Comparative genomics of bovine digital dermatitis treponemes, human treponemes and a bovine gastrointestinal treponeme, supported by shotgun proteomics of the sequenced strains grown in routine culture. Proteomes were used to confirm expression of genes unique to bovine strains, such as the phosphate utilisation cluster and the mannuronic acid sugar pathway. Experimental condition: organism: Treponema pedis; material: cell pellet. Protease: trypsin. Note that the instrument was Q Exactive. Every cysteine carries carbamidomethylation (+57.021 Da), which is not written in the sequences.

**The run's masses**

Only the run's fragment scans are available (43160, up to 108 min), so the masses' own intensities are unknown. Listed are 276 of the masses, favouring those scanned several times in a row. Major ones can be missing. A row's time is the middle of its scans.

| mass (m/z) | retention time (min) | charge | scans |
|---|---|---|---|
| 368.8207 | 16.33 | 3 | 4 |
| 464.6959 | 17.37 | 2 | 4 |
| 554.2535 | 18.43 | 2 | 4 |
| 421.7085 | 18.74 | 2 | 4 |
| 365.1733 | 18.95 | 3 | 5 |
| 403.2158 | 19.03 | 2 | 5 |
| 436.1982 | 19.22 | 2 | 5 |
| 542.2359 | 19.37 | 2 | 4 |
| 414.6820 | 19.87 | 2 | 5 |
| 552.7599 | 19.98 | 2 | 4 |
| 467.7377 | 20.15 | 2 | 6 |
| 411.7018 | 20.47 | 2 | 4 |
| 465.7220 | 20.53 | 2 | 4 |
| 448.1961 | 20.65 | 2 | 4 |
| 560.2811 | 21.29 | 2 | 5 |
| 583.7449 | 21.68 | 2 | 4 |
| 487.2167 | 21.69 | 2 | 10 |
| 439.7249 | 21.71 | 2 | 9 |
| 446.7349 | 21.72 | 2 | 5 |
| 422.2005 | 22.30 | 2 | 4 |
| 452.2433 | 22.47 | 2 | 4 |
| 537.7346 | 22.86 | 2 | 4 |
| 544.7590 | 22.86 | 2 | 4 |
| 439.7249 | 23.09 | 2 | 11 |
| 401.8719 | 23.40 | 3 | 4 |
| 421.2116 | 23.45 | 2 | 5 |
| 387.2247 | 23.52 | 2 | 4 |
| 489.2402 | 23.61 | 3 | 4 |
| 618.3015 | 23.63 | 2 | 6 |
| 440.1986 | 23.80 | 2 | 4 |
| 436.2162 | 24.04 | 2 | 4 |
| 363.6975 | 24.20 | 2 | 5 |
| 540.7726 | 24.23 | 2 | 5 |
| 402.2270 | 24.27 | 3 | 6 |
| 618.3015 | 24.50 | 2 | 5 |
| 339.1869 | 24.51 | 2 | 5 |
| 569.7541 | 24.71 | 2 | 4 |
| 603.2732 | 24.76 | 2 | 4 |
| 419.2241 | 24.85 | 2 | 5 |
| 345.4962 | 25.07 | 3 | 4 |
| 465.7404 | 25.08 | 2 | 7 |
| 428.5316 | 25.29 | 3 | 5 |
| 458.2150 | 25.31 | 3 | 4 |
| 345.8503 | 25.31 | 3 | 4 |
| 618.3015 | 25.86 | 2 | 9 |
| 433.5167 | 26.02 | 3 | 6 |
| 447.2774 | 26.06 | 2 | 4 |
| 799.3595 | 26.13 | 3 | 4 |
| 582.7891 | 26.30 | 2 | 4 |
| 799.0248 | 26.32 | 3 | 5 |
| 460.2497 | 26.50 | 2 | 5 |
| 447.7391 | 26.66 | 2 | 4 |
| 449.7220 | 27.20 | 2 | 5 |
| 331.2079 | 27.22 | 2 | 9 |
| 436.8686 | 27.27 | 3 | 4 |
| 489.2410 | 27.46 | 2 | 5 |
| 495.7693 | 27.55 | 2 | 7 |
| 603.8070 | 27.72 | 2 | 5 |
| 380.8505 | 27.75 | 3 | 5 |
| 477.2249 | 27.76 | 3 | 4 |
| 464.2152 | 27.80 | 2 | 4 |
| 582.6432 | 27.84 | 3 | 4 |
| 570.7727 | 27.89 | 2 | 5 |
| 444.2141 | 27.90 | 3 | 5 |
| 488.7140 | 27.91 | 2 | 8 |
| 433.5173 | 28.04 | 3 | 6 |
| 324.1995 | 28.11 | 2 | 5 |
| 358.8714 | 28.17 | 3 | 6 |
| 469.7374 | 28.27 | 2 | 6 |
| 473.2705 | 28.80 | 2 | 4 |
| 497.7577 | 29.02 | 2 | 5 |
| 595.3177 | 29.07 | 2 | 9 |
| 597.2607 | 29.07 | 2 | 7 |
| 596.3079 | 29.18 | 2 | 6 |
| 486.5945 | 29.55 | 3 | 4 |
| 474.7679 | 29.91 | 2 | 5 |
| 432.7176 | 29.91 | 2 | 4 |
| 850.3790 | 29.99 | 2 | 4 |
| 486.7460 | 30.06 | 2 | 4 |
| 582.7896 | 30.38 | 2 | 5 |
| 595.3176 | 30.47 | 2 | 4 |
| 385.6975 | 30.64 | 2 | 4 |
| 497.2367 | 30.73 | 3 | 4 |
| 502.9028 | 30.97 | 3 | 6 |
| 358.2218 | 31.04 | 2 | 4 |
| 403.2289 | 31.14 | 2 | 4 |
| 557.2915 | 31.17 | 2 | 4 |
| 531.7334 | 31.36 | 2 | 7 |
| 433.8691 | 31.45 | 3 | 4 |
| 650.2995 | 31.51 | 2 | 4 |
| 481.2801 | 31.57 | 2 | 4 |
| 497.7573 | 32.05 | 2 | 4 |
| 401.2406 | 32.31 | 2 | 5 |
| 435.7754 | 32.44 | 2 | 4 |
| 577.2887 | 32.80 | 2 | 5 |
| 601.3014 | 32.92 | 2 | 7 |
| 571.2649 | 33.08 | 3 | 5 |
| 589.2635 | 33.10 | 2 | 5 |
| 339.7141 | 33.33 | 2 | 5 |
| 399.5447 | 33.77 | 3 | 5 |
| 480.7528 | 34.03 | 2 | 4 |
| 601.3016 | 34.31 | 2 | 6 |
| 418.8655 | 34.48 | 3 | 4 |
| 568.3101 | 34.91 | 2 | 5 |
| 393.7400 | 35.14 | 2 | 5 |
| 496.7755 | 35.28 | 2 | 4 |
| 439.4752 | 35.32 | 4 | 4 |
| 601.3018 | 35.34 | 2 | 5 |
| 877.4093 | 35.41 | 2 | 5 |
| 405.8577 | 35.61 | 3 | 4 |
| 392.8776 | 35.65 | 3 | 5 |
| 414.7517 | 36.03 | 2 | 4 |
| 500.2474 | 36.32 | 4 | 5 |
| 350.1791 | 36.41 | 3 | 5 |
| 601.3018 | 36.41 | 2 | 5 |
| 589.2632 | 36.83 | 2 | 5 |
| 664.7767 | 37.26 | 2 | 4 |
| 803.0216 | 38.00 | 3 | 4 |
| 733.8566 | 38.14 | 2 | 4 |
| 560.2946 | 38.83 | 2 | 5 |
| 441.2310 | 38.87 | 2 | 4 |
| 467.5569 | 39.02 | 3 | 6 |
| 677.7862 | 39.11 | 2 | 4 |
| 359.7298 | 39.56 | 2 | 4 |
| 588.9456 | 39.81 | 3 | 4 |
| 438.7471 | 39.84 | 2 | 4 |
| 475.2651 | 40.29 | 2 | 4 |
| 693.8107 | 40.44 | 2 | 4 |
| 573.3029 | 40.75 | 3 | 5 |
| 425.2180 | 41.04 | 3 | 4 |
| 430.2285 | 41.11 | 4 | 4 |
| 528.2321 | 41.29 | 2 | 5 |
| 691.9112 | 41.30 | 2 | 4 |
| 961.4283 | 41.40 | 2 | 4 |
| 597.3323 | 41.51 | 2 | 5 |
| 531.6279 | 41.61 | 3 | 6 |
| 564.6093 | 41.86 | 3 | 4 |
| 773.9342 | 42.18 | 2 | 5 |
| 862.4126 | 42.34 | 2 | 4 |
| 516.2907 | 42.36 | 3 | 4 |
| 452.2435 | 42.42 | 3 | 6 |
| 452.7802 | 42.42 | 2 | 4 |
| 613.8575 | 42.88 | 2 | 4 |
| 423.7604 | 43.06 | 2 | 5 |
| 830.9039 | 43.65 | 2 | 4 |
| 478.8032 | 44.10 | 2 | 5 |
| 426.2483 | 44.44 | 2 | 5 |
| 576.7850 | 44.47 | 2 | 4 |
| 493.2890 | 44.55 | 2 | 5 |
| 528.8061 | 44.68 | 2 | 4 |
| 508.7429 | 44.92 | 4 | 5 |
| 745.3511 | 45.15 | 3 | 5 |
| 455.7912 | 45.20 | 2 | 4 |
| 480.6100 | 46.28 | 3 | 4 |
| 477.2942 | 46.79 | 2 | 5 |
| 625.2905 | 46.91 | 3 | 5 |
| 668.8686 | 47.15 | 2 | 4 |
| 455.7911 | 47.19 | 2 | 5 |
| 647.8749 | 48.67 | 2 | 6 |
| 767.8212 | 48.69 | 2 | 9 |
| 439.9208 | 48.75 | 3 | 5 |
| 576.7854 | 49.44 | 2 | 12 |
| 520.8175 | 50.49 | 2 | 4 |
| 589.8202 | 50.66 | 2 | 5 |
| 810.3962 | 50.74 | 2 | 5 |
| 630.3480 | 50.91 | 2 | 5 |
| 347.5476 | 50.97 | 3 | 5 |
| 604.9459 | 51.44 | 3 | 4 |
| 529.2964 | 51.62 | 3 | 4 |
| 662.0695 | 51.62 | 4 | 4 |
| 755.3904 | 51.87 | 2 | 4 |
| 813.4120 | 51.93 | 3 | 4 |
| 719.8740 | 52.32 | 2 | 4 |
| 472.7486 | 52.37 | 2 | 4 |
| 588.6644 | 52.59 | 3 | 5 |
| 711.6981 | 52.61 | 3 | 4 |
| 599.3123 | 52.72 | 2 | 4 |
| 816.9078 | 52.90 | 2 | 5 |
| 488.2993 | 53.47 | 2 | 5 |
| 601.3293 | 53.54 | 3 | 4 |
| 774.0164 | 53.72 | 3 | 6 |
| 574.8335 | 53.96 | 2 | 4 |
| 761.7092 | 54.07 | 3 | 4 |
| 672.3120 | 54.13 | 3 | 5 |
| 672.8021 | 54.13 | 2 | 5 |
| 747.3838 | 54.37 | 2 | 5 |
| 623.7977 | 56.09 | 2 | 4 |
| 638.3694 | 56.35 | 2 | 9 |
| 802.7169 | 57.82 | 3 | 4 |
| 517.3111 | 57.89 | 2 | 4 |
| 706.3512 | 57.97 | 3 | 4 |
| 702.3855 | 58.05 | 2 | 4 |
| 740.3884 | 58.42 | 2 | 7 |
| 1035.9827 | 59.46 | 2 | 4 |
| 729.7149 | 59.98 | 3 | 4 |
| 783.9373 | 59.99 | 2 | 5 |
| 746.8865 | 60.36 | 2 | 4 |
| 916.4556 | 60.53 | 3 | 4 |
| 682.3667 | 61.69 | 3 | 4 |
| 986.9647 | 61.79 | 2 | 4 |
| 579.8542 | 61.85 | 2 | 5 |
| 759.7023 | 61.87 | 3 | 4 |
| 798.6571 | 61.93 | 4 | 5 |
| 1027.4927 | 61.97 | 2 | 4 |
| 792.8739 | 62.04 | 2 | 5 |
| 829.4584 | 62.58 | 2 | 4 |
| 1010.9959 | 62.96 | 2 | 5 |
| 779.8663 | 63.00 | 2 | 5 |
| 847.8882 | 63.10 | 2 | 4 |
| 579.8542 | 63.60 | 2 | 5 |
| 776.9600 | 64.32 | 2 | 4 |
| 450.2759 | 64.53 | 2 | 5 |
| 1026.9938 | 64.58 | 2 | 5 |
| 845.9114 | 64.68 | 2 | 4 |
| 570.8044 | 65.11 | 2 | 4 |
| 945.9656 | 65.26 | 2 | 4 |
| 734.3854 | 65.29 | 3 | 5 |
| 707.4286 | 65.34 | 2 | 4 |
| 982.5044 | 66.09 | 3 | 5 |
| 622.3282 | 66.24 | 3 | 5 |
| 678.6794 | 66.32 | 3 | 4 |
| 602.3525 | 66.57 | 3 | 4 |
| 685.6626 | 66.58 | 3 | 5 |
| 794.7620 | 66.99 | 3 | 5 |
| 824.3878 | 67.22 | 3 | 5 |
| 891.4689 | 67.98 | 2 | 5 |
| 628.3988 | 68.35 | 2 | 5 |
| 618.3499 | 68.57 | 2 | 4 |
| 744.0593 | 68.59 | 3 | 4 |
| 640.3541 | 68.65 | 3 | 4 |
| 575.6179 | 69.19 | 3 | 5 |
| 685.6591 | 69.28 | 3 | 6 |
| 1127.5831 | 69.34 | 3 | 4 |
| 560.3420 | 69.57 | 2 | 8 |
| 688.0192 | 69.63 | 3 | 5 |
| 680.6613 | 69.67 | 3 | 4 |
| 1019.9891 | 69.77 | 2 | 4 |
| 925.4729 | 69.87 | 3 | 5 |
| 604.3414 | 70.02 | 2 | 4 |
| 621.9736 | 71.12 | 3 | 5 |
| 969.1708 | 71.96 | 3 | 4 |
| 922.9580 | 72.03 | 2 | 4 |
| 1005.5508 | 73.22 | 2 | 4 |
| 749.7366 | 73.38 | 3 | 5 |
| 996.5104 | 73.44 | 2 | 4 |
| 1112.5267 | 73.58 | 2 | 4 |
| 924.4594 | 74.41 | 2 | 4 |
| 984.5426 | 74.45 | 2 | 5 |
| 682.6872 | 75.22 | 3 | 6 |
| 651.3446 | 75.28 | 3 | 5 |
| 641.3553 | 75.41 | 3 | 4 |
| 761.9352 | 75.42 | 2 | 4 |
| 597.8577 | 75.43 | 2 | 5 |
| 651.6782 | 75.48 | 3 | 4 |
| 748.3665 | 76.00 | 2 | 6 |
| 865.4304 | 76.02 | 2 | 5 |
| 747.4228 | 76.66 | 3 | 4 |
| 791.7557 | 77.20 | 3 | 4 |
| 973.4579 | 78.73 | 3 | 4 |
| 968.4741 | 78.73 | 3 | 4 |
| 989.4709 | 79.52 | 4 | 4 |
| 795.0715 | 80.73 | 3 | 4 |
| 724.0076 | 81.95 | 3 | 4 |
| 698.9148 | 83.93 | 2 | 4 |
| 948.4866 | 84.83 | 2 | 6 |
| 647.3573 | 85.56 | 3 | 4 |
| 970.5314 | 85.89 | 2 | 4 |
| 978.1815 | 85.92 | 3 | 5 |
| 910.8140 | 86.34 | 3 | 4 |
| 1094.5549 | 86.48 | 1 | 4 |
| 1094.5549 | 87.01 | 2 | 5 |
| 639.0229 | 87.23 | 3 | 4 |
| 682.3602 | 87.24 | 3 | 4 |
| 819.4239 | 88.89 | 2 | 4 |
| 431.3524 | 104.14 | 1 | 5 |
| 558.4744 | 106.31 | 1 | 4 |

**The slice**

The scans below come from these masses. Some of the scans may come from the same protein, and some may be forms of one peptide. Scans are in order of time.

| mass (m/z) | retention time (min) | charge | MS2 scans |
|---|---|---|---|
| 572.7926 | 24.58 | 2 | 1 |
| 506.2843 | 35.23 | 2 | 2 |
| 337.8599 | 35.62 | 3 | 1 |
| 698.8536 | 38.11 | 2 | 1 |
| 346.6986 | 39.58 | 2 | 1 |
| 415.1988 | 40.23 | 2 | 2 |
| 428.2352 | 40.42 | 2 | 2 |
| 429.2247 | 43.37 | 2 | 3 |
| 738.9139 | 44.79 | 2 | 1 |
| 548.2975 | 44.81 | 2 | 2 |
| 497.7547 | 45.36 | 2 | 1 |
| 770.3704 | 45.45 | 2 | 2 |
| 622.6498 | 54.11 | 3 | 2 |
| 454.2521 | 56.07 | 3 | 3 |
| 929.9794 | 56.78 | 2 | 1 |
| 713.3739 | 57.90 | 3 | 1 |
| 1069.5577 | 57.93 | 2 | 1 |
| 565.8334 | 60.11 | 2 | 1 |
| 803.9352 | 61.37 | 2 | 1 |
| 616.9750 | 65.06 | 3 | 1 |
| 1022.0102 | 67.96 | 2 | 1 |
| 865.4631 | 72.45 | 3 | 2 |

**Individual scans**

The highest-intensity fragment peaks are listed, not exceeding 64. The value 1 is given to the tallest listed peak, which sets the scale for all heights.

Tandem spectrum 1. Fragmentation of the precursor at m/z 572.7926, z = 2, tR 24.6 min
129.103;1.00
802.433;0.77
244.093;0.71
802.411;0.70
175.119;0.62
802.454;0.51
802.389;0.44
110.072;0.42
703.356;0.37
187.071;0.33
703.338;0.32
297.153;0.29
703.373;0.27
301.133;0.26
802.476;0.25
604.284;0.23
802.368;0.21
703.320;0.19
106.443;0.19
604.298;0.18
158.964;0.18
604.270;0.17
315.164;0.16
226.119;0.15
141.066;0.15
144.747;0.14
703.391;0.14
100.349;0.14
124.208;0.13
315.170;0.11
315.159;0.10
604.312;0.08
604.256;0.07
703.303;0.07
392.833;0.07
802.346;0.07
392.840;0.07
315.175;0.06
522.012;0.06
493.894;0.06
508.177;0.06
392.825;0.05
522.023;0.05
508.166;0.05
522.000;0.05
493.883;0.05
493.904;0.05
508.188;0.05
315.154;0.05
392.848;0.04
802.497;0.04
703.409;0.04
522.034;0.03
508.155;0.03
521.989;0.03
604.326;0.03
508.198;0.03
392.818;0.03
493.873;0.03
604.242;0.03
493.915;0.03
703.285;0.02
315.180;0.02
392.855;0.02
Sequence: ADGVVVYHER
ID confidence: 99%
Source protein: Large ribosomal subunit protein bL27 (rpmA, S5ZY44, Treponema pedis)
Peak identities:
- 110.07: immonium H
- 175.12: y1
- 187.07: b2
- 244.09: b3
- 604.28: y4
- 703.36: y5

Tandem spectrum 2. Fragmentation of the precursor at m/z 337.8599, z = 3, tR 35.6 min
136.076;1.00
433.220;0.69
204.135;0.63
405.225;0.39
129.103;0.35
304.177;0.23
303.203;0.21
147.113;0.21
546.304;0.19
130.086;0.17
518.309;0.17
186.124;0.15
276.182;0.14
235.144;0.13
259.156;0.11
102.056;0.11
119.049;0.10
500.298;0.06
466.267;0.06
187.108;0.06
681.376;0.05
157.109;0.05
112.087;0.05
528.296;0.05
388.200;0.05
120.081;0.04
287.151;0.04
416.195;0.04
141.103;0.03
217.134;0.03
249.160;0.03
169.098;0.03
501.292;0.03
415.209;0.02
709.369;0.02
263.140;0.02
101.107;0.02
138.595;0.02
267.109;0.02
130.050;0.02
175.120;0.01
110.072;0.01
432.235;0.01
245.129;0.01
Sequence: RFELYVGK
ID confidence: 99%
Source protein: Flagellar filament outer layer protein FlaA (FUT82_03555, A0A0B7GZY4, Treponema phagedenis)
Peak identities:
- 101.11: immonium K
- 102.06: immonium E
- 112.09: immonium R-NH3
- 120.08: immonium F
- 129.10: y1-H2O
- 130.09: y1-NH3
- 136.08: immonium Y
- 147.11: y1
- 186.12: y2-H2O
- 187.11: y2-NH3
- 204.14: y2
- 235.14: internal-YV-CO
- 263.14: internal-YV
- 276.18: a2
- 287.15: b2-NH3
- 303.20: y3
- 304.18: b2
- 405.23: a3
- 415.21: b3-H2O
- 416.20: b3-NH3
- 433.22: b3
- 466.27: y4
- 518.31: a4
- 528.30: b4-H2O
- 546.30: b4
- 681.38: a5
- 709.37: b5

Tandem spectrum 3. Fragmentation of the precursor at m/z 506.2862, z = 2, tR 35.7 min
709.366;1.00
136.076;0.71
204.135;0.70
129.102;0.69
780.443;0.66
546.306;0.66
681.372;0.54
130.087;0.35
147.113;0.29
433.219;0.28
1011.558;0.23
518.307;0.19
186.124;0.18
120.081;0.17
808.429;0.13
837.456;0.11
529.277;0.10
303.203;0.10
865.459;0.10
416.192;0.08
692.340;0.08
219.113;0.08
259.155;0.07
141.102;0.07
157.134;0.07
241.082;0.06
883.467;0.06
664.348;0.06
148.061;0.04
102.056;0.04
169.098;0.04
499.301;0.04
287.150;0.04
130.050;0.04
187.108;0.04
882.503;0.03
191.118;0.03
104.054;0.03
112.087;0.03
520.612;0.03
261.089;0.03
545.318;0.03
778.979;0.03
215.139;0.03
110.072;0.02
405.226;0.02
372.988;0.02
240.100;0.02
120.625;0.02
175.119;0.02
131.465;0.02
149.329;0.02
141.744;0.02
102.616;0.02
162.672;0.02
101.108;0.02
Same neutral mass as scan 2, at another charge and at about the same time. Recurring here: that scan's b3, b4, b5, y1, y2 and y3.
Sequence: RFELYVGK
ID confidence: 99%
Source protein: Flagellar filament outer layer protein FlaA (FUT82_03555, A0A0B7GZY4, Treponema phagedenis)
Peak identities:
- 101.11: immonium K
- 102.06: immonium E
- 112.09: immonium R-NH3
- 120.08: immonium F
- 129.10: y1-H2O
- 130.09: y1-NH3
- 136.08: immonium Y
- 147.11: y1
- 186.12: y2-H2O
- 187.11: y2-NH3
- 204.14: y2
- 287.15: b2-NH3
- 303.20: y3
- 405.23: a3
- 416.19: b3-NH3
- 433.22: b3
- 518.31: a4
- 529.28: b4-NH3
- 546.31: b4
- 681.37: a5
- 692.34: b5-NH3
- 709.37: b5
- 780.44: a6
- 808.43: b6
- 837.46: y7-H2O
- 865.46: b7
- 1011.56: prec

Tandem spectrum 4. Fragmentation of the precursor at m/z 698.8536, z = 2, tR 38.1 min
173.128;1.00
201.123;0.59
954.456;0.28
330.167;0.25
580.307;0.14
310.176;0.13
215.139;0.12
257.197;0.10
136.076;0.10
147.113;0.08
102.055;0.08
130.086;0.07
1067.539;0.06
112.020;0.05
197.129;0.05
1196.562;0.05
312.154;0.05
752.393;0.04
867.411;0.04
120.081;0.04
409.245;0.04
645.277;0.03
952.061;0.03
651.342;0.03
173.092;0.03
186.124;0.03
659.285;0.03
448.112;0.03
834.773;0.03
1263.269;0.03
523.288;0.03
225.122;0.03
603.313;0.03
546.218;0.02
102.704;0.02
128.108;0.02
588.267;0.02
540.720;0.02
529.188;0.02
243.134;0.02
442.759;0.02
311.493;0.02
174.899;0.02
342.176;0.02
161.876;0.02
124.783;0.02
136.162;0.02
Sequence: SLEISDTAGNVYK
ID confidence: 99%
Source protein: Methyl-accepting chemotaxis protein (TPE_2184, S6A1G6, Treponema pedis)
Peak identities:
- 102.06: immonium E
- 130.09: y1-NH3
- 136.08: immonium Y
- 147.11: y1
- 173.09: internal-TA
- 173.13: a2
- 201.12: b2
- 215.14: internal-LE-CO
- 225.12: internal-LE-H2O
- 243.13: internal-LE
- 310.18: y2
- 312.15: b3-H2O
- 330.17: b3
- 342.18: internal-AGNV
- 409.25: y3
- 523.29: y4
- 580.31: y5
- 651.34: y6
- 752.39: y7
- 867.41: y8
- 954.46: y9
- 1067.54: y10

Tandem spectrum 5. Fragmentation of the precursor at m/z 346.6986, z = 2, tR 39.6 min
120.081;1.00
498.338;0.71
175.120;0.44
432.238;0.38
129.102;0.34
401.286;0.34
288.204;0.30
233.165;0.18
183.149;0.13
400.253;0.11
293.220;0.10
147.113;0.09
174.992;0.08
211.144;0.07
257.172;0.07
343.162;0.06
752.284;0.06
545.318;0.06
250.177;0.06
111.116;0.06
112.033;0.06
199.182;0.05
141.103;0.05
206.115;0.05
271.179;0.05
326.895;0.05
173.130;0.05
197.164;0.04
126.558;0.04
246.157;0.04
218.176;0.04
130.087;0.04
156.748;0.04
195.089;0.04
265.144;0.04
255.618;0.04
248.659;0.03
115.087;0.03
Sequence: unassigned

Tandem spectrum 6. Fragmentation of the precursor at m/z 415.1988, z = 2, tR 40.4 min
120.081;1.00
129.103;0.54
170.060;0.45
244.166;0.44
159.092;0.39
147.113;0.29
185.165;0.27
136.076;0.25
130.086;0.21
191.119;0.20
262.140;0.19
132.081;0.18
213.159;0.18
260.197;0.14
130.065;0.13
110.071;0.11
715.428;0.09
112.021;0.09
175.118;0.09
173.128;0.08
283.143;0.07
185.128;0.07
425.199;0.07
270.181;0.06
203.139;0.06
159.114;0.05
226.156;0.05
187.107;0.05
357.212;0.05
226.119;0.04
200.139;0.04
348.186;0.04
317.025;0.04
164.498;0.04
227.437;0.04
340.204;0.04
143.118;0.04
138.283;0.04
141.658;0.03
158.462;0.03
Sequence: unknown

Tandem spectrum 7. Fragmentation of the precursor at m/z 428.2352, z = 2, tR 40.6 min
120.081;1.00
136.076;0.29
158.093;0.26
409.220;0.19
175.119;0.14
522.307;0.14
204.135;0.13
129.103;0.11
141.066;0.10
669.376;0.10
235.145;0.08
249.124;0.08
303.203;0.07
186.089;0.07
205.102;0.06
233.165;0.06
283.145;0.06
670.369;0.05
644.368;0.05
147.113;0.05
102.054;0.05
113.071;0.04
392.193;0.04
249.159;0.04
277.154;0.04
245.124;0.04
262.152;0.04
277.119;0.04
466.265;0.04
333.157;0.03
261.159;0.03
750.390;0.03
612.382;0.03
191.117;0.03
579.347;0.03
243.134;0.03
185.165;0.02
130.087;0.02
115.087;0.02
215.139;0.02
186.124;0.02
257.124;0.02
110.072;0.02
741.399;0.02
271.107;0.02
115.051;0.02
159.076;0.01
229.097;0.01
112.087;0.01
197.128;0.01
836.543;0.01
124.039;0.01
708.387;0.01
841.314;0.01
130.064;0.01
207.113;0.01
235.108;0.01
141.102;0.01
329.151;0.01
Against scan 3, this peptide measures about 156.10 Da lighter. The peaks in common include scan 3's y1, y2 and y3. Shifted by that mass: scan 3's b3 to 277.12 (b2 here).
Sequence: FELYVGK
ID confidence: 99%
Source protein: Flagellar filament outer layer protein FlaA (FUT82_03555, A0A0B7GZY4, Treponema phagedenis)
Peak identities:
- 102.05: immonium E
- 120.08: immonium F
- 129.10: y1-H2O
- 130.09: y1-NH3
- 136.08: immonium Y
- 147.11: y1
- 186.12: y2-H2O
- 204.14: y2
- 215.14: internal-EL-CO
- 243.13: internal-EL
- 249.12: a2
- 249.16: internal-LY-CO
- 277.12: b2
- 277.15: internal-LY
- 303.20: y3
- 466.27: y4
- 579.35: y5
- 708.39: y6
Looks chimeric with: NAFIFSR/2 at m/z 427.73, with y1 175.12, b2 186.09, y2 262.15, b3 333.16, y3 409.22, y4 522.31, y5 669.38

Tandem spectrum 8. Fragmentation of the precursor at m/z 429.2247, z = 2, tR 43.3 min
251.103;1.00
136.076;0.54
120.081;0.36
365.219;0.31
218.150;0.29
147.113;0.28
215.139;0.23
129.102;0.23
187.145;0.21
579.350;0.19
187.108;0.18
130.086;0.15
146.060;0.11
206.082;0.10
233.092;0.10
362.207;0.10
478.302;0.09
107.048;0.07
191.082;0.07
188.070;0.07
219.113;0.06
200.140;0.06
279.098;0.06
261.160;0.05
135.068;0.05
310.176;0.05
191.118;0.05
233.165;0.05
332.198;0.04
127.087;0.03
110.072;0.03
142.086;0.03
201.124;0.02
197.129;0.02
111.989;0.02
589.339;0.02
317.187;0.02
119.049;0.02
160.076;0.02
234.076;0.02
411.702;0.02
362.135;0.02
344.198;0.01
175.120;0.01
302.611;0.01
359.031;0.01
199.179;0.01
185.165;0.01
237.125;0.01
Sequence: DYTLFAK
ID confidence: 99%
Source protein: Large ribosomal subunit protein bL27 (rpmA, S5ZY44, Treponema pedis)
Peak identities:
- 120.08: immonium F
- 129.10: y1-H2O
- 130.09: y1-NH3
- 136.08: immonium Y
- 147.11: y1
- 187.15: internal-TL-CO
- 191.12: internal-FA-CO
- 197.13: internal-TL-H2O
- 200.14: y2-H2O
- 201.12: y2-NH3
- 215.14: internal-TL
- 218.15: y2
- 219.11: internal-FA
- 233.17: internal-LF-CO
- 251.10: a2
- 261.16: internal-LF
- 279.10: b2
- 332.20: internal-LFA
- 344.20: internal-TLF-H2O
- 362.14: b3-H2O
- 362.21: internal-TLF
- 365.22: y3
- 478.30: y4
- 579.35: y5

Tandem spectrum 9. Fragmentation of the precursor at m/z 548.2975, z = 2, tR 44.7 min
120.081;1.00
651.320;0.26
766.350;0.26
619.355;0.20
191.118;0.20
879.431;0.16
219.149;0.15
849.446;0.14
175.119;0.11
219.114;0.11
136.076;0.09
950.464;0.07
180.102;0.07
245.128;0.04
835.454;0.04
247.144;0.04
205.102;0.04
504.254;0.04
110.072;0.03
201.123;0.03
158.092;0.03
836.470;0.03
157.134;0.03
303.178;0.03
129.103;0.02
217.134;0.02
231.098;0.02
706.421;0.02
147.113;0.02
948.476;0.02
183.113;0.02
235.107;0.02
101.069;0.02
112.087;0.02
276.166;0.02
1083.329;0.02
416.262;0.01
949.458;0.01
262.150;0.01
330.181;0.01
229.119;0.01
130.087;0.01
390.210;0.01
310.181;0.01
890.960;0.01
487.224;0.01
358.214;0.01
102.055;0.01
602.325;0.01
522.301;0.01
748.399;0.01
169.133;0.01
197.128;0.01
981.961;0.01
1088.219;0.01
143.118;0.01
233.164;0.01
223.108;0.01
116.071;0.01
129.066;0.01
Sequence: FVTEPFISR
ID confidence: 99%
Source protein: Methyl-accepting chemotaxis protein (TPE_2184, S6A1G6, Treponema pedis)
Peak identities:
- 102.06: immonium E
- 112.09: immonium R-NH3
- 120.08: immonium F
- 158.09: y1-NH3
- 175.12: y1
- 183.11: internal-VT-H2O
- 201.12: internal-VT
- 219.15: a2
- 231.10: internal-TE
- 245.13: y2-NH3
- 247.14: b2
- 262.15: y2
- 310.18: y5(2+)
- 330.18: b3-H2O
- 358.21: internal-PFI
- 522.30: y4
- 602.33: y5-NH3
- 619.36: y5
- 748.40: y6
- 849.45: y7
Looks chimeric with: FALDFNNTR/2 at m/z 549.27, with b2 219.11, y2 276.17, y3 390.21, y4 504.25, y5 651.32, y6 766.35, y7 879.43, y8 950.46

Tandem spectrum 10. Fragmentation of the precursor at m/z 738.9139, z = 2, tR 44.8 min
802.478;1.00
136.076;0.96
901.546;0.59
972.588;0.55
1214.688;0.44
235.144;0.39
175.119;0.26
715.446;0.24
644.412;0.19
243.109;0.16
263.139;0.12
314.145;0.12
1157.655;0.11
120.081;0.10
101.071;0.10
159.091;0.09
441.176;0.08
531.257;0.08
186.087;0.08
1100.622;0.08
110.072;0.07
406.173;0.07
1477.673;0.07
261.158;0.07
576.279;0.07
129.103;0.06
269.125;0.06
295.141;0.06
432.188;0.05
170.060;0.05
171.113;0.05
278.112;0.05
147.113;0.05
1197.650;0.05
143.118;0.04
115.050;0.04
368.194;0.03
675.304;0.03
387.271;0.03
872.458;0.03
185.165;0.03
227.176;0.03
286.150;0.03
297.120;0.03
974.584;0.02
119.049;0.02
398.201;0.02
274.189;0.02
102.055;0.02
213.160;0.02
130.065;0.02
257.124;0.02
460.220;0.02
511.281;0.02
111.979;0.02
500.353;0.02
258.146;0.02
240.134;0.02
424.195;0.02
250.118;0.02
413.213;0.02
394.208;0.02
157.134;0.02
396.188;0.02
Sequence: VYGGQAVSAGSILVR
ID confidence: 99%
Source protein: Large ribosomal subunit protein bL27 (rpmA, S5ZY44, Treponema pedis)
Peak identities:
- 101.07: immonium Q
- 115.05: internal-GG
- 136.08: immonium Y
- 143.12: internal-AV-CO
- 171.11: internal-AV
- 175.12: y1
- 185.17: internal-LV-CO
- 186.09: internal-GQ
- 213.16: internal-LV
- 227.18: internal-IL
- 235.14: a2
- 240.13: internal-AVS-H2O
- 243.11: internal-GGQ
- 257.12: internal-GQA
- 258.15: internal-AVS
- 263.14: b2
- 274.19: y2
- 278.11: internal-YGG
- 314.15: internal-GGQA
- 387.27: y3
- 406.17: internal-YGGQ
- 500.35: y4
- 576.28: b6
- 644.41: y6
- 715.45: y7
- 802.48: y8
- 901.55: y9
- 972.59: y10
- 1157.66: y12
- 1197.65: y13-NH3
- 1214.69: y13

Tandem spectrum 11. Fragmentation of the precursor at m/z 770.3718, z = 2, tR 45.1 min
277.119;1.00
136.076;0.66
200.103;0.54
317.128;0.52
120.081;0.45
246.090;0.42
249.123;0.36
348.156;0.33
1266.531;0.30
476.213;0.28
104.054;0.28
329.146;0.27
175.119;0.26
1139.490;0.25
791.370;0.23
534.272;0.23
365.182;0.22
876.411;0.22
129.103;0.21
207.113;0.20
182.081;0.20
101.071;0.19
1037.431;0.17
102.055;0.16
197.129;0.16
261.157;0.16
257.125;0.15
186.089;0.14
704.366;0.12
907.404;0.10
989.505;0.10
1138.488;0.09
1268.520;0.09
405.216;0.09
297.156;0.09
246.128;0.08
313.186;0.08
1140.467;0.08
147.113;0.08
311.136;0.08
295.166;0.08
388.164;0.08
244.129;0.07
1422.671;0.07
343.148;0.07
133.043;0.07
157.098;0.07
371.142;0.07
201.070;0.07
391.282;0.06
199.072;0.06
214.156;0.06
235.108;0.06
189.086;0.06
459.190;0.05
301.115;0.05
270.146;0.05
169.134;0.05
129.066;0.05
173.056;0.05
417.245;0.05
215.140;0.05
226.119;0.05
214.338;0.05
Sequence: unidentified

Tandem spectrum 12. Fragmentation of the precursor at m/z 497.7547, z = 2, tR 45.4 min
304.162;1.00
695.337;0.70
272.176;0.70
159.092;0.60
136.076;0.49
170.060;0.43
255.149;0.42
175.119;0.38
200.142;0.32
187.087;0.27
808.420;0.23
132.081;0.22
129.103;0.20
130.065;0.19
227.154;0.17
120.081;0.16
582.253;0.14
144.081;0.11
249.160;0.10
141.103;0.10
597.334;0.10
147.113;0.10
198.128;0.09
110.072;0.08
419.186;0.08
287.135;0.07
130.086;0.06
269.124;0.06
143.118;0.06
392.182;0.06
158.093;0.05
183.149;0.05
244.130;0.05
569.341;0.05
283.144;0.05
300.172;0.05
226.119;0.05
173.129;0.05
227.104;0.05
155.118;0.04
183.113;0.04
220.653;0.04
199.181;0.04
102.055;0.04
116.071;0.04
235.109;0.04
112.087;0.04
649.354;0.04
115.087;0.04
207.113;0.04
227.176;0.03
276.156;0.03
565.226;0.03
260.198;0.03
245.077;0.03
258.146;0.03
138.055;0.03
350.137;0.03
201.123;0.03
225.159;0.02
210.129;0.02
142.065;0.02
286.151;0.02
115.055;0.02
Sequence: WILYDER
ID confidence: 99%
Source protein: Type 11 methyltransferase (TPE_0526, S5ZKB6, Treponema pedis)
Peak identities:
- 102.06: immonium E
- 112.09: immonium R-NH3
- 136.08: immonium Y
- 158.09: y1-NH3
- 159.09: immonium W
- 175.12: y1
- 199.18: internal-IL-CO
- 227.18: internal-IL
- 245.08: internal-DE
- 272.18: a2
- 286.15: y2-H2O
- 287.14: y2-NH3
- 300.17: b2
- 304.16: y2
- 392.18: internal-LYD
- 419.19: y3
- 565.23: y4-NH3
- 582.25: y4
- 695.34: y5
- 808.42: y6

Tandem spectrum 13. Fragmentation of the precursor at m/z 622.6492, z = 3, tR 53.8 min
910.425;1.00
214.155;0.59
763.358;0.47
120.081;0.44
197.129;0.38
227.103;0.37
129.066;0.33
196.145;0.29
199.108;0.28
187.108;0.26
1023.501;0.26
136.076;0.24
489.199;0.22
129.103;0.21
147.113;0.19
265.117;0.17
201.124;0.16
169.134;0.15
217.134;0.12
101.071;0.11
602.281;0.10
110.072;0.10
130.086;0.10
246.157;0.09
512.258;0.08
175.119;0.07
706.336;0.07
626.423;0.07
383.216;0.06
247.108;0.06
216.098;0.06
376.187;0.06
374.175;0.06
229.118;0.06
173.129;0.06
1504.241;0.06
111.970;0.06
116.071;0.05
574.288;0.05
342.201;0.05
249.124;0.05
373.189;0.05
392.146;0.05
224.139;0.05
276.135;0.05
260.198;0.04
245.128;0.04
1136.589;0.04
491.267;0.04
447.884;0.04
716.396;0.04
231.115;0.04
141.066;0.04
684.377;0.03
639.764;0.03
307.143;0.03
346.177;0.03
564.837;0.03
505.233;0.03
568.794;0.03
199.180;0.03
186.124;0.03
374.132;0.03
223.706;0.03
Sequence: QIPEFDLIFGGHEHAR
ID confidence: 99%
Source protein: 2',3'-cyclic-nucleotide 2'-phosphodiesterase/3'-nucleotidase (HMPREF9195_00555, A0AA87TFS9, Treponema medium)
Peak identities:
- 101.07: a1
- 110.07: immonium H
- 120.08: immonium F
- 175.12: y1
- 199.11: internal-PE-CO
- 201.12: internal-DL-CO
- 214.16: a2
- 224.14: b2-H2O
- 227.10: internal-PE
- 229.12: internal-DL
- 246.16: y2
- 342.20: internal-DLI
- 374.13: internal-EFD-H2O
- 376.19: internal-FDL
- 383.22: y3
- 392.15: internal-EFD
- 489.20: internal-PEFD
- 512.26: y4
- 568.79: y10(2+)
- 602.28: internal-PEFDL
- 706.34: y6
- 763.36: y7
- 910.43: y8
- 1023.50: y9
- 1136.59: y10

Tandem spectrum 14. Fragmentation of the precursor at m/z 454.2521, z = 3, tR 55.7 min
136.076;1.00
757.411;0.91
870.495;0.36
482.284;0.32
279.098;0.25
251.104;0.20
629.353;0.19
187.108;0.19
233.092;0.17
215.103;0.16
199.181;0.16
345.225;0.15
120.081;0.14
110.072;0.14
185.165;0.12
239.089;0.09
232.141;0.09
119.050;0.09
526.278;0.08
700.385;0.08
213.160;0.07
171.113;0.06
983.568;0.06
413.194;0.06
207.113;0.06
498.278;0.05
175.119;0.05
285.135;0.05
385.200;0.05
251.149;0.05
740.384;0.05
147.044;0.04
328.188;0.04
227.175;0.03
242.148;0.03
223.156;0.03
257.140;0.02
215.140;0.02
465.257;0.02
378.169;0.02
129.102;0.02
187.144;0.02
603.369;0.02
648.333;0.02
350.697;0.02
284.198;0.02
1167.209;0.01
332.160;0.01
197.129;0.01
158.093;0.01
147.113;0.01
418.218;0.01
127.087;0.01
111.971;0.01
Sequence: YDVLIGAFHLGR
ID confidence: 99%
Source protein: 2',3'-cyclic-nucleotide 2'-phosphodiesterase/3'-nucleotidase (HMPREF9195_00555, A0AA87TFS9, Treponema medium)
Peak identities:
- 110.07: immonium H
- 120.08: immonium F
- 136.08: immonium Y
- 158.09: y1-NH3
- 171.11: internal-IG
- 175.12: y1
- 185.17: internal-VL-CO
- 187.11: internal-DV-CO
- 199.18: internal-LI-CO
- 213.16: internal-VL
- 215.10: internal-DV
- 223.16: internal-HL-CO
- 227.18: internal-LI
- 232.14: y2
- 242.15: internal-IGA
- 251.10: a2
- 251.15: internal-HL
- 257.14: internal-FH-CO
- 279.10: b2
- 284.20: internal-LIG
- 285.14: internal-FH
- 328.19: internal-DVL
- 345.23: y3
- 350.70: y6(2+)
- 378.17: b3
- 413.19: internal-GAFH
- 465.26: y4-NH3
- 482.28: y4
- 629.35: y5
- 700.39: y6
- 740.38: y7-NH3
- 757.41: y7
- 870.50: y8

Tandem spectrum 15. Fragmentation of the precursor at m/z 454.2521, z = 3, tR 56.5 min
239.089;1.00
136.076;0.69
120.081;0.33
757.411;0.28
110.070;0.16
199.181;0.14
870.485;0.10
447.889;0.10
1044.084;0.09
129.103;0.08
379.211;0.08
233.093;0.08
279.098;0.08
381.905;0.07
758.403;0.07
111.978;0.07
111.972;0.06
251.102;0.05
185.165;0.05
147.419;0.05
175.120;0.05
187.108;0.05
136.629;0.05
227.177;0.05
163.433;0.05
Same precursor as scan 14. Shared peaks include scan 14's b2, y1, y7 and y8.
Sequence: YDVLIGAFHLGR
ID confidence: 90%
Source protein: 2',3'-cyclic-nucleotide 2'-phosphodiesterase/3'-nucleotidase (HMPREF9195_00555, A0AA87TFS9, Treponema medium)
Peak identities:
- 110.07: immonium H
- 120.08: immonium F
- 136.08: immonium Y
- 175.12: y1
- 199.18: internal-LI-CO
- 227.18: internal-LI
- 251.10: a2
- 279.10: b2
- 379.21: y7(2+)
- 757.41: y7
- 870.49: y8

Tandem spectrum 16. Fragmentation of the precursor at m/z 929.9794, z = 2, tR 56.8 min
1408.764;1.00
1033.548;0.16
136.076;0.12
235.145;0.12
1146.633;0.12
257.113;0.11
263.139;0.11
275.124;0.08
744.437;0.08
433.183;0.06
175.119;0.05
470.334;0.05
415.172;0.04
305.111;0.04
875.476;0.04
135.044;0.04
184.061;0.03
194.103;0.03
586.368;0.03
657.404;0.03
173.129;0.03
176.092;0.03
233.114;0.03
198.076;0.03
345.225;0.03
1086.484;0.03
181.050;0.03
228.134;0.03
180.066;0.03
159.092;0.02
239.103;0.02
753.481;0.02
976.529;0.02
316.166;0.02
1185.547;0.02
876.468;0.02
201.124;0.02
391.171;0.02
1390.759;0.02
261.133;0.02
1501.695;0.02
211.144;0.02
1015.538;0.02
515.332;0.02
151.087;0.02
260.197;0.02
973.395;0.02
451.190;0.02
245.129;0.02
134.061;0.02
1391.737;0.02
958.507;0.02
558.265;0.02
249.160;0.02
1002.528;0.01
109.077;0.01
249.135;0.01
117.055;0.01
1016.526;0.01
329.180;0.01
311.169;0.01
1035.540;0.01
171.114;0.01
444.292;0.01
Sequence: no reliable match

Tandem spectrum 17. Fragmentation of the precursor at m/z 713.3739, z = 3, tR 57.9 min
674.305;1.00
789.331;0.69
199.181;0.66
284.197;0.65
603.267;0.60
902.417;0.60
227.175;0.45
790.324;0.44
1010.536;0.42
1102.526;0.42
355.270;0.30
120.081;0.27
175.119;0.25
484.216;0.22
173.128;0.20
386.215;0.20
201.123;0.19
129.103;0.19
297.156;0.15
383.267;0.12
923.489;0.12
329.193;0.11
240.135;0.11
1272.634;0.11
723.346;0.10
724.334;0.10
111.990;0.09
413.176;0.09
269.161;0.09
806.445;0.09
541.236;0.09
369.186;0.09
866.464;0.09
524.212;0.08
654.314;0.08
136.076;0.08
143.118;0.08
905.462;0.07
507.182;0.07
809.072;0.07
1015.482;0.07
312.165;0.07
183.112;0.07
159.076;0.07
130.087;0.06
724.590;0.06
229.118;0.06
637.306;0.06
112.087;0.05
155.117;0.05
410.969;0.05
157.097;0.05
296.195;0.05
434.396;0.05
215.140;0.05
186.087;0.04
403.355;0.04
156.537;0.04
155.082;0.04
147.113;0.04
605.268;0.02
Sequence: IIGVPSNNAGISILDAGCGPGR
ID confidence: 99%
Source protein: Type 11 methyltransferase (TPE_0526, S5ZKB6, Treponema pedis)
Peak identities:
- 112.09: immonium R-NH3
- 129.10: internal-GV-CO
- 155.08: internal-GP
- 157.10: internal-GV
- 173.13: internal-IS-CO
- 175.12: y1
- 183.11: internal-IS-H2O
- 186.09: internal-NA
- 199.18: a2
- 201.12: internal-IS
- 227.18: b2
- 229.12: internal-LD
- 284.20: b3
- 312.17: y3-NH3
- 329.19: y3
- 355.27: a4
- 369.19: y4-NH3
- 383.27: b4
- 386.22: y4
- 413.18: internal-PSNN
- 484.22: internal-PSNNA
- 541.24: internal-PSNNAG
- 603.27: y6
- 674.31: y7
- 789.33: y8
- 902.42: y9
- 923.49: b10
- 1102.53: y11
- 1272.63: y13

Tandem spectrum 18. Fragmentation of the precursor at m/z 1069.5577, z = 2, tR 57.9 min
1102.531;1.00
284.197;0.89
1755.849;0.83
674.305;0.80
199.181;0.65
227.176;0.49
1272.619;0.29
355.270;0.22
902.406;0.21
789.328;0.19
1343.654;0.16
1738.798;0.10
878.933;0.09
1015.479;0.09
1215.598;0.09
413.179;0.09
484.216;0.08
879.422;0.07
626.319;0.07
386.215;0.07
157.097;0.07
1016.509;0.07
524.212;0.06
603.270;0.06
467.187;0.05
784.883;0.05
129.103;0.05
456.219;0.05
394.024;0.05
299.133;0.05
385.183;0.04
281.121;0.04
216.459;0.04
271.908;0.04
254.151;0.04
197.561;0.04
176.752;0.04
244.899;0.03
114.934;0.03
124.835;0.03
The same neutral mass as scan 17, in a different charge state and at about the same time. Shared peaks include that scan's b3, y4, y6, y7, y8, y9, y11 and y13.
Sequence: IIGVPSNNAGISILDAGCGPGR
ID confidence: 99%
Source protein: Type 11 methyltransferase (TPE_0526, S5ZKB6, Treponema pedis)
Peak identities:
- 129.10: internal-GV-CO
- 157.10: internal-GV
- 199.18: a2
- 227.18: b2
- 254.15: internal-GVP
- 284.20: b3
- 299.13: internal-PSN
- 386.22: y4
- 413.18: internal-PSNN
- 484.22: internal-PSNNA
- 603.27: y6
- 674.31: y7
- 789.33: y8
- 902.41: y9
- 1015.48: y10
- 1102.53: y11
- 1215.60: y12
- 1272.62: y13
- 1343.65: y14
- 1738.80: y18-NH3
- 1755.85: y18

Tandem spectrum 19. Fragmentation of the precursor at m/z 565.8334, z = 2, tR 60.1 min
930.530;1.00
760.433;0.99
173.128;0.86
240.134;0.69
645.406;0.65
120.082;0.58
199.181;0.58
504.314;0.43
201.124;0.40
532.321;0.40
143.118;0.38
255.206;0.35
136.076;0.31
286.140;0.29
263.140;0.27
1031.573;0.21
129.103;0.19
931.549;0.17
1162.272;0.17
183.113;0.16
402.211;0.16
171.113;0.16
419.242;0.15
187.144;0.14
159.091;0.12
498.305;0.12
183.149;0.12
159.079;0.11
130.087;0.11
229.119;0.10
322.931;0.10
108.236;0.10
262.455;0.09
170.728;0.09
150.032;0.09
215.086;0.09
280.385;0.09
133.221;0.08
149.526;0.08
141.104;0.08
Sequence: VTGIDLIRPF
ID confidence: 99%
Source protein: Type 11 methyltransferase (TPE_0526, S5ZKB6, Treponema pedis)
Peak identities:
- 120.08: immonium F
- 143.12: internal-GI-CO
- 171.11: internal-GI
- 173.13: a2
- 183.11: b2-H2O
- 201.12: b2
- 229.12: internal-ID
- 240.13: b3-H2O
- 263.14: y2
- 286.14: internal-GID
- 402.21: y3-NH3
- 419.24: y3
- 498.31: internal-DLIR
- 532.32: y4
- 645.41: y5
- 760.43: y6
- 930.53: y8
- 1031.57: y9

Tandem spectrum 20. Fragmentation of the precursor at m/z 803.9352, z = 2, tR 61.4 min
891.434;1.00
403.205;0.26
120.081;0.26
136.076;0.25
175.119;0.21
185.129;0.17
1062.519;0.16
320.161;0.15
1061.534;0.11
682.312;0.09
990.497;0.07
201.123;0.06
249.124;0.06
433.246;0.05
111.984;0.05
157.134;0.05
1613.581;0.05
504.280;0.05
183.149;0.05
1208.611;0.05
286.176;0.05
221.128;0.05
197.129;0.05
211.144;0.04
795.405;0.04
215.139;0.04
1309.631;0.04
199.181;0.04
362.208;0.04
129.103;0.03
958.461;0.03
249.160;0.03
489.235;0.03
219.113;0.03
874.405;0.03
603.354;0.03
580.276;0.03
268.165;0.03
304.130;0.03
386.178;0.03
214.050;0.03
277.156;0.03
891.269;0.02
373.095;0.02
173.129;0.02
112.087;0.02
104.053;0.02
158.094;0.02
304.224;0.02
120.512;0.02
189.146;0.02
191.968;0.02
Sequence: LAITFAVPIYDNNR
ID confidence: 99%
Source protein: Methyl-accepting chemotaxis protein (TPE_2184, S6A1G6, Treponema pedis)
Peak identities:
- 112.09: immonium R-NH3
- 120.08: immonium F
- 136.08: immonium Y
- 157.13: a2
- 158.09: y1-NH3
- 175.12: y1
- 183.15: internal-PI-CO
- 185.13: b2
- 197.13: internal-VP
- 211.14: internal-PI
- 215.14: internal-IT
- 219.11: internal-FA
- 221.13: internal-TF-CO
- 249.12: internal-TF
- 249.16: internal-IY-CO
- 268.17: internal-AVP
- 277.16: internal-IY
- 286.18: internal-AIT
- 320.16: internal-TFA
- 362.21: internal-ITF
- 386.18: y3-NH3
- 403.21: y3
- 433.25: internal-AITF
- 489.24: internal-PIYD
- 874.41: y7-NH3
- 891.43: y7
- 990.50: y8
- 1061.53: y9
- 1208.61: y10
- 1309.63: y11

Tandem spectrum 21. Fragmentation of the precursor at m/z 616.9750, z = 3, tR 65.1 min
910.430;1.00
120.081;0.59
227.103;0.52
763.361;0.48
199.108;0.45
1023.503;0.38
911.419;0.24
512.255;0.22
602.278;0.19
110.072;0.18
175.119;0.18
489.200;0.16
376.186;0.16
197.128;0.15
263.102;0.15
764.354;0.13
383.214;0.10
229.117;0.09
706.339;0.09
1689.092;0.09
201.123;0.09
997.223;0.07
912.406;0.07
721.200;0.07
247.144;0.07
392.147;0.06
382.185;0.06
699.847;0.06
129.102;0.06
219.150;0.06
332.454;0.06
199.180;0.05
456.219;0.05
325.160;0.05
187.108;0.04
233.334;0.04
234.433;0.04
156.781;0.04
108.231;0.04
Against scan 13, the neutral mass is about 17.02 Da lighter. Shared peaks include that scan's y1, y3, y4, y6, y7, y8 and y9.
Sequence: [-17.0265]-QIPEFDLIFGGHEHAR
ID confidence: 99%
Source protein: 2',3'-cyclic-nucleotide 2'-phosphodiesterase/3'-nucleotidase (HMPREF9195_00555, A0AA87TFS9, Treponema medium)
Peak identities:
- 110.07: immonium H
- 120.08: immonium F
- 175.12: y1
- 197.13: a2
- 199.11: internal-PE-CO
- 201.12: internal-DL-CO
- 227.10: internal-PE
- 229.12: internal-DL
- 263.10: internal-FD
- 325.16: y5(2+)
- 376.19: internal-FDL
- 382.19: y7(2+)
- 383.21: y3
- 392.15: internal-EFD
- 489.20: internal-PEFD
- 512.26: y4
- 602.28: internal-PEFDL
- 699.85: y12(2+)
- 706.34: y6
- 763.36: y7
- 910.43: y8
- 1023.50: y9

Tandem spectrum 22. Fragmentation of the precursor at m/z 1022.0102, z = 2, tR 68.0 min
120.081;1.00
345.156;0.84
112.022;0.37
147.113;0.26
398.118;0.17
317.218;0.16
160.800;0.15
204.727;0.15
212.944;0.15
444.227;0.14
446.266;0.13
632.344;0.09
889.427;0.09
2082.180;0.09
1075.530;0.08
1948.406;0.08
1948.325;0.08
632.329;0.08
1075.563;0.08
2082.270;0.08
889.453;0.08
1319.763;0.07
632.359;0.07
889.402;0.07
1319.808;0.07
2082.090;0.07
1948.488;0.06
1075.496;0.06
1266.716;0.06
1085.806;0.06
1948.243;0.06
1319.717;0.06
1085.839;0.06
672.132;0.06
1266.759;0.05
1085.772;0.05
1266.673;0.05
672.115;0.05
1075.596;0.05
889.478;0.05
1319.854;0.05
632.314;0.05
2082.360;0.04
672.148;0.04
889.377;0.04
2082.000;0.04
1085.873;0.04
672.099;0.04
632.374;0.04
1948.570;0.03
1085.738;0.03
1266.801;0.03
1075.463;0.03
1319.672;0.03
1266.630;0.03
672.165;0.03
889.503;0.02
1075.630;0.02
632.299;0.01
Sequence: GGFTVLTEYSVEGAWEGLK
ID confidence: 90%
Source protein: Type 11 methyltransferase (TPE_0526, S5ZKB6, Treponema pedis)
Peak identities:
- 120.08: immonium F
- 147.11: y1
- 317.22: y3
- 345.16: b4-H2O
- 444.23: b5-H2O
- 446.27: y4
- 632.34: y5
- 889.45: y8
- 1075.53: y10

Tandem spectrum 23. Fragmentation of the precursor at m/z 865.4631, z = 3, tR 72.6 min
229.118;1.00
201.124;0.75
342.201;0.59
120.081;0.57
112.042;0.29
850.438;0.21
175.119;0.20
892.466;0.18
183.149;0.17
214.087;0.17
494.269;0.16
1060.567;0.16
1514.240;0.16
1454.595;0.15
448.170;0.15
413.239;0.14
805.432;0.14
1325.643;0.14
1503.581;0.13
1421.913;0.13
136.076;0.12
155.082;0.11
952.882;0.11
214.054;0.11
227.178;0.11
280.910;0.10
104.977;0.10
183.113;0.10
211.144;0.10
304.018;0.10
Sequence: unknown

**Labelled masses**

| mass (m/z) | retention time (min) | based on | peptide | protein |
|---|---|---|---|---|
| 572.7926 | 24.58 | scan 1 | ADGVVVYHER | rpmA |
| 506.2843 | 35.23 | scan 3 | RFELYVGK | Flagellar filament outer layer protein FlaA (A0A0B7GZY4) |
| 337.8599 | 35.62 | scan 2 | RFELYVGK | Flagellar filament outer layer protein FlaA (A0A0B7GZY4) |
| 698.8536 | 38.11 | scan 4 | SLEISDTAGNVYK | Methyl-accepting chemotaxis protein (S6A1G6) |
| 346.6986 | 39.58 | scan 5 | no label | - |
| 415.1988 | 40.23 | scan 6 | no label | - |
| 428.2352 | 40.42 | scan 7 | FELYVGK | Flagellar filament outer layer protein FlaA (A0A0B7GZY4) |
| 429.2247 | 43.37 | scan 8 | DYTLFAK | rpmA |
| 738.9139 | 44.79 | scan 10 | VYGGQAVSAGSILVR | rpmA |
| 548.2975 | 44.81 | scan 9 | FVTEPFISR | Methyl-accepting chemotaxis protein (S6A1G6) |
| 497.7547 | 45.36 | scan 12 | WILYDER | Type 11 methyltransferase (S5ZKB6) |
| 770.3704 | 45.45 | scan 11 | no label | - |
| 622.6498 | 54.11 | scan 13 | QIPEFDLIFGGHEHAR | 2',3'-cyclic-nucleotide 2'-phosphodiesterase/3'-nucleotidase (A0AA87TFS9) |
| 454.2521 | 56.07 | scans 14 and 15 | YDVLIGAFHLGR | 2',3'-cyclic-nucleotide 2'-phosphodiesterase/3'-nucleotidase (A0AA87TFS9) |
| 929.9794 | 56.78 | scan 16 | no label | - |
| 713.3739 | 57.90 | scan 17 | IIGVPSNNAGISILDAGCGPGR | Type 11 methyltransferase (S5ZKB6) |
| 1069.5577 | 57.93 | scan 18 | IIGVPSNNAGISILDAGCGPGR | Type 11 methyltransferase (S5ZKB6) |
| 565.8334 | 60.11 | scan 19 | VTGIDLIRPF | Type 11 methyltransferase (S5ZKB6) |
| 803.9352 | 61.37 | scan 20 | LAITFAVPIYDNNR | Methyl-accepting chemotaxis protein (S6A1G6) |
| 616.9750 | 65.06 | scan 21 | [-17.0265]-QIPEFDLIFGGHEHAR | 2',3'-cyclic-nucleotide 2'-phosphodiesterase/3'-nucleotidase (A0AA87TFS9) |
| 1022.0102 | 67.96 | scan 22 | GGFTVLTEYSVEGAWEGLK | Type 11 methyltransferase (S5ZKB6) |
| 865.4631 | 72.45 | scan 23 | no label | - |

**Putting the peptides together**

- Scans 1, 8 and 10: 3 peptides of Large ribosomal subunit protein bL27 (rpmA, S5ZY44, Treponema pedis). These scans cover residues 25-39 and 56-72 of its 83 residues.
- Scans 2, 3 and 7: 2 peptides of Flagellar filament outer layer protein FlaA (FUT82_03555, A0A0B7GZY4, Treponema phagedenis). These scans cover residues 161-168 of its 251 residues.
- Scans 4, 9 and 20: 3 peptides of Methyl-accepting chemotaxis protein (TPE_2184, S6A1G6, Treponema pedis). These scans cover residues 103-115, 138-146 and 151-164 of its 606 residues.
- Scans 12, 17, 18, 19 and 22: 4 peptides of Type 11 methyltransferase (TPE_0526, S5ZKB6, Treponema pedis). These scans cover residues 40-61, 73-82, 172-190 and 193-199 of its 253 residues.
- Scans 13, 14, 15 and 21: 2 peptides of 2',3'-cyclic-nucleotide 2'-phosphodiesterase/3'-nucleotidase (HMPREF9195_00555, A0AA87TFS9, Treponema medium). These scans cover residues 248-259 and 275-290 of its 636 residues.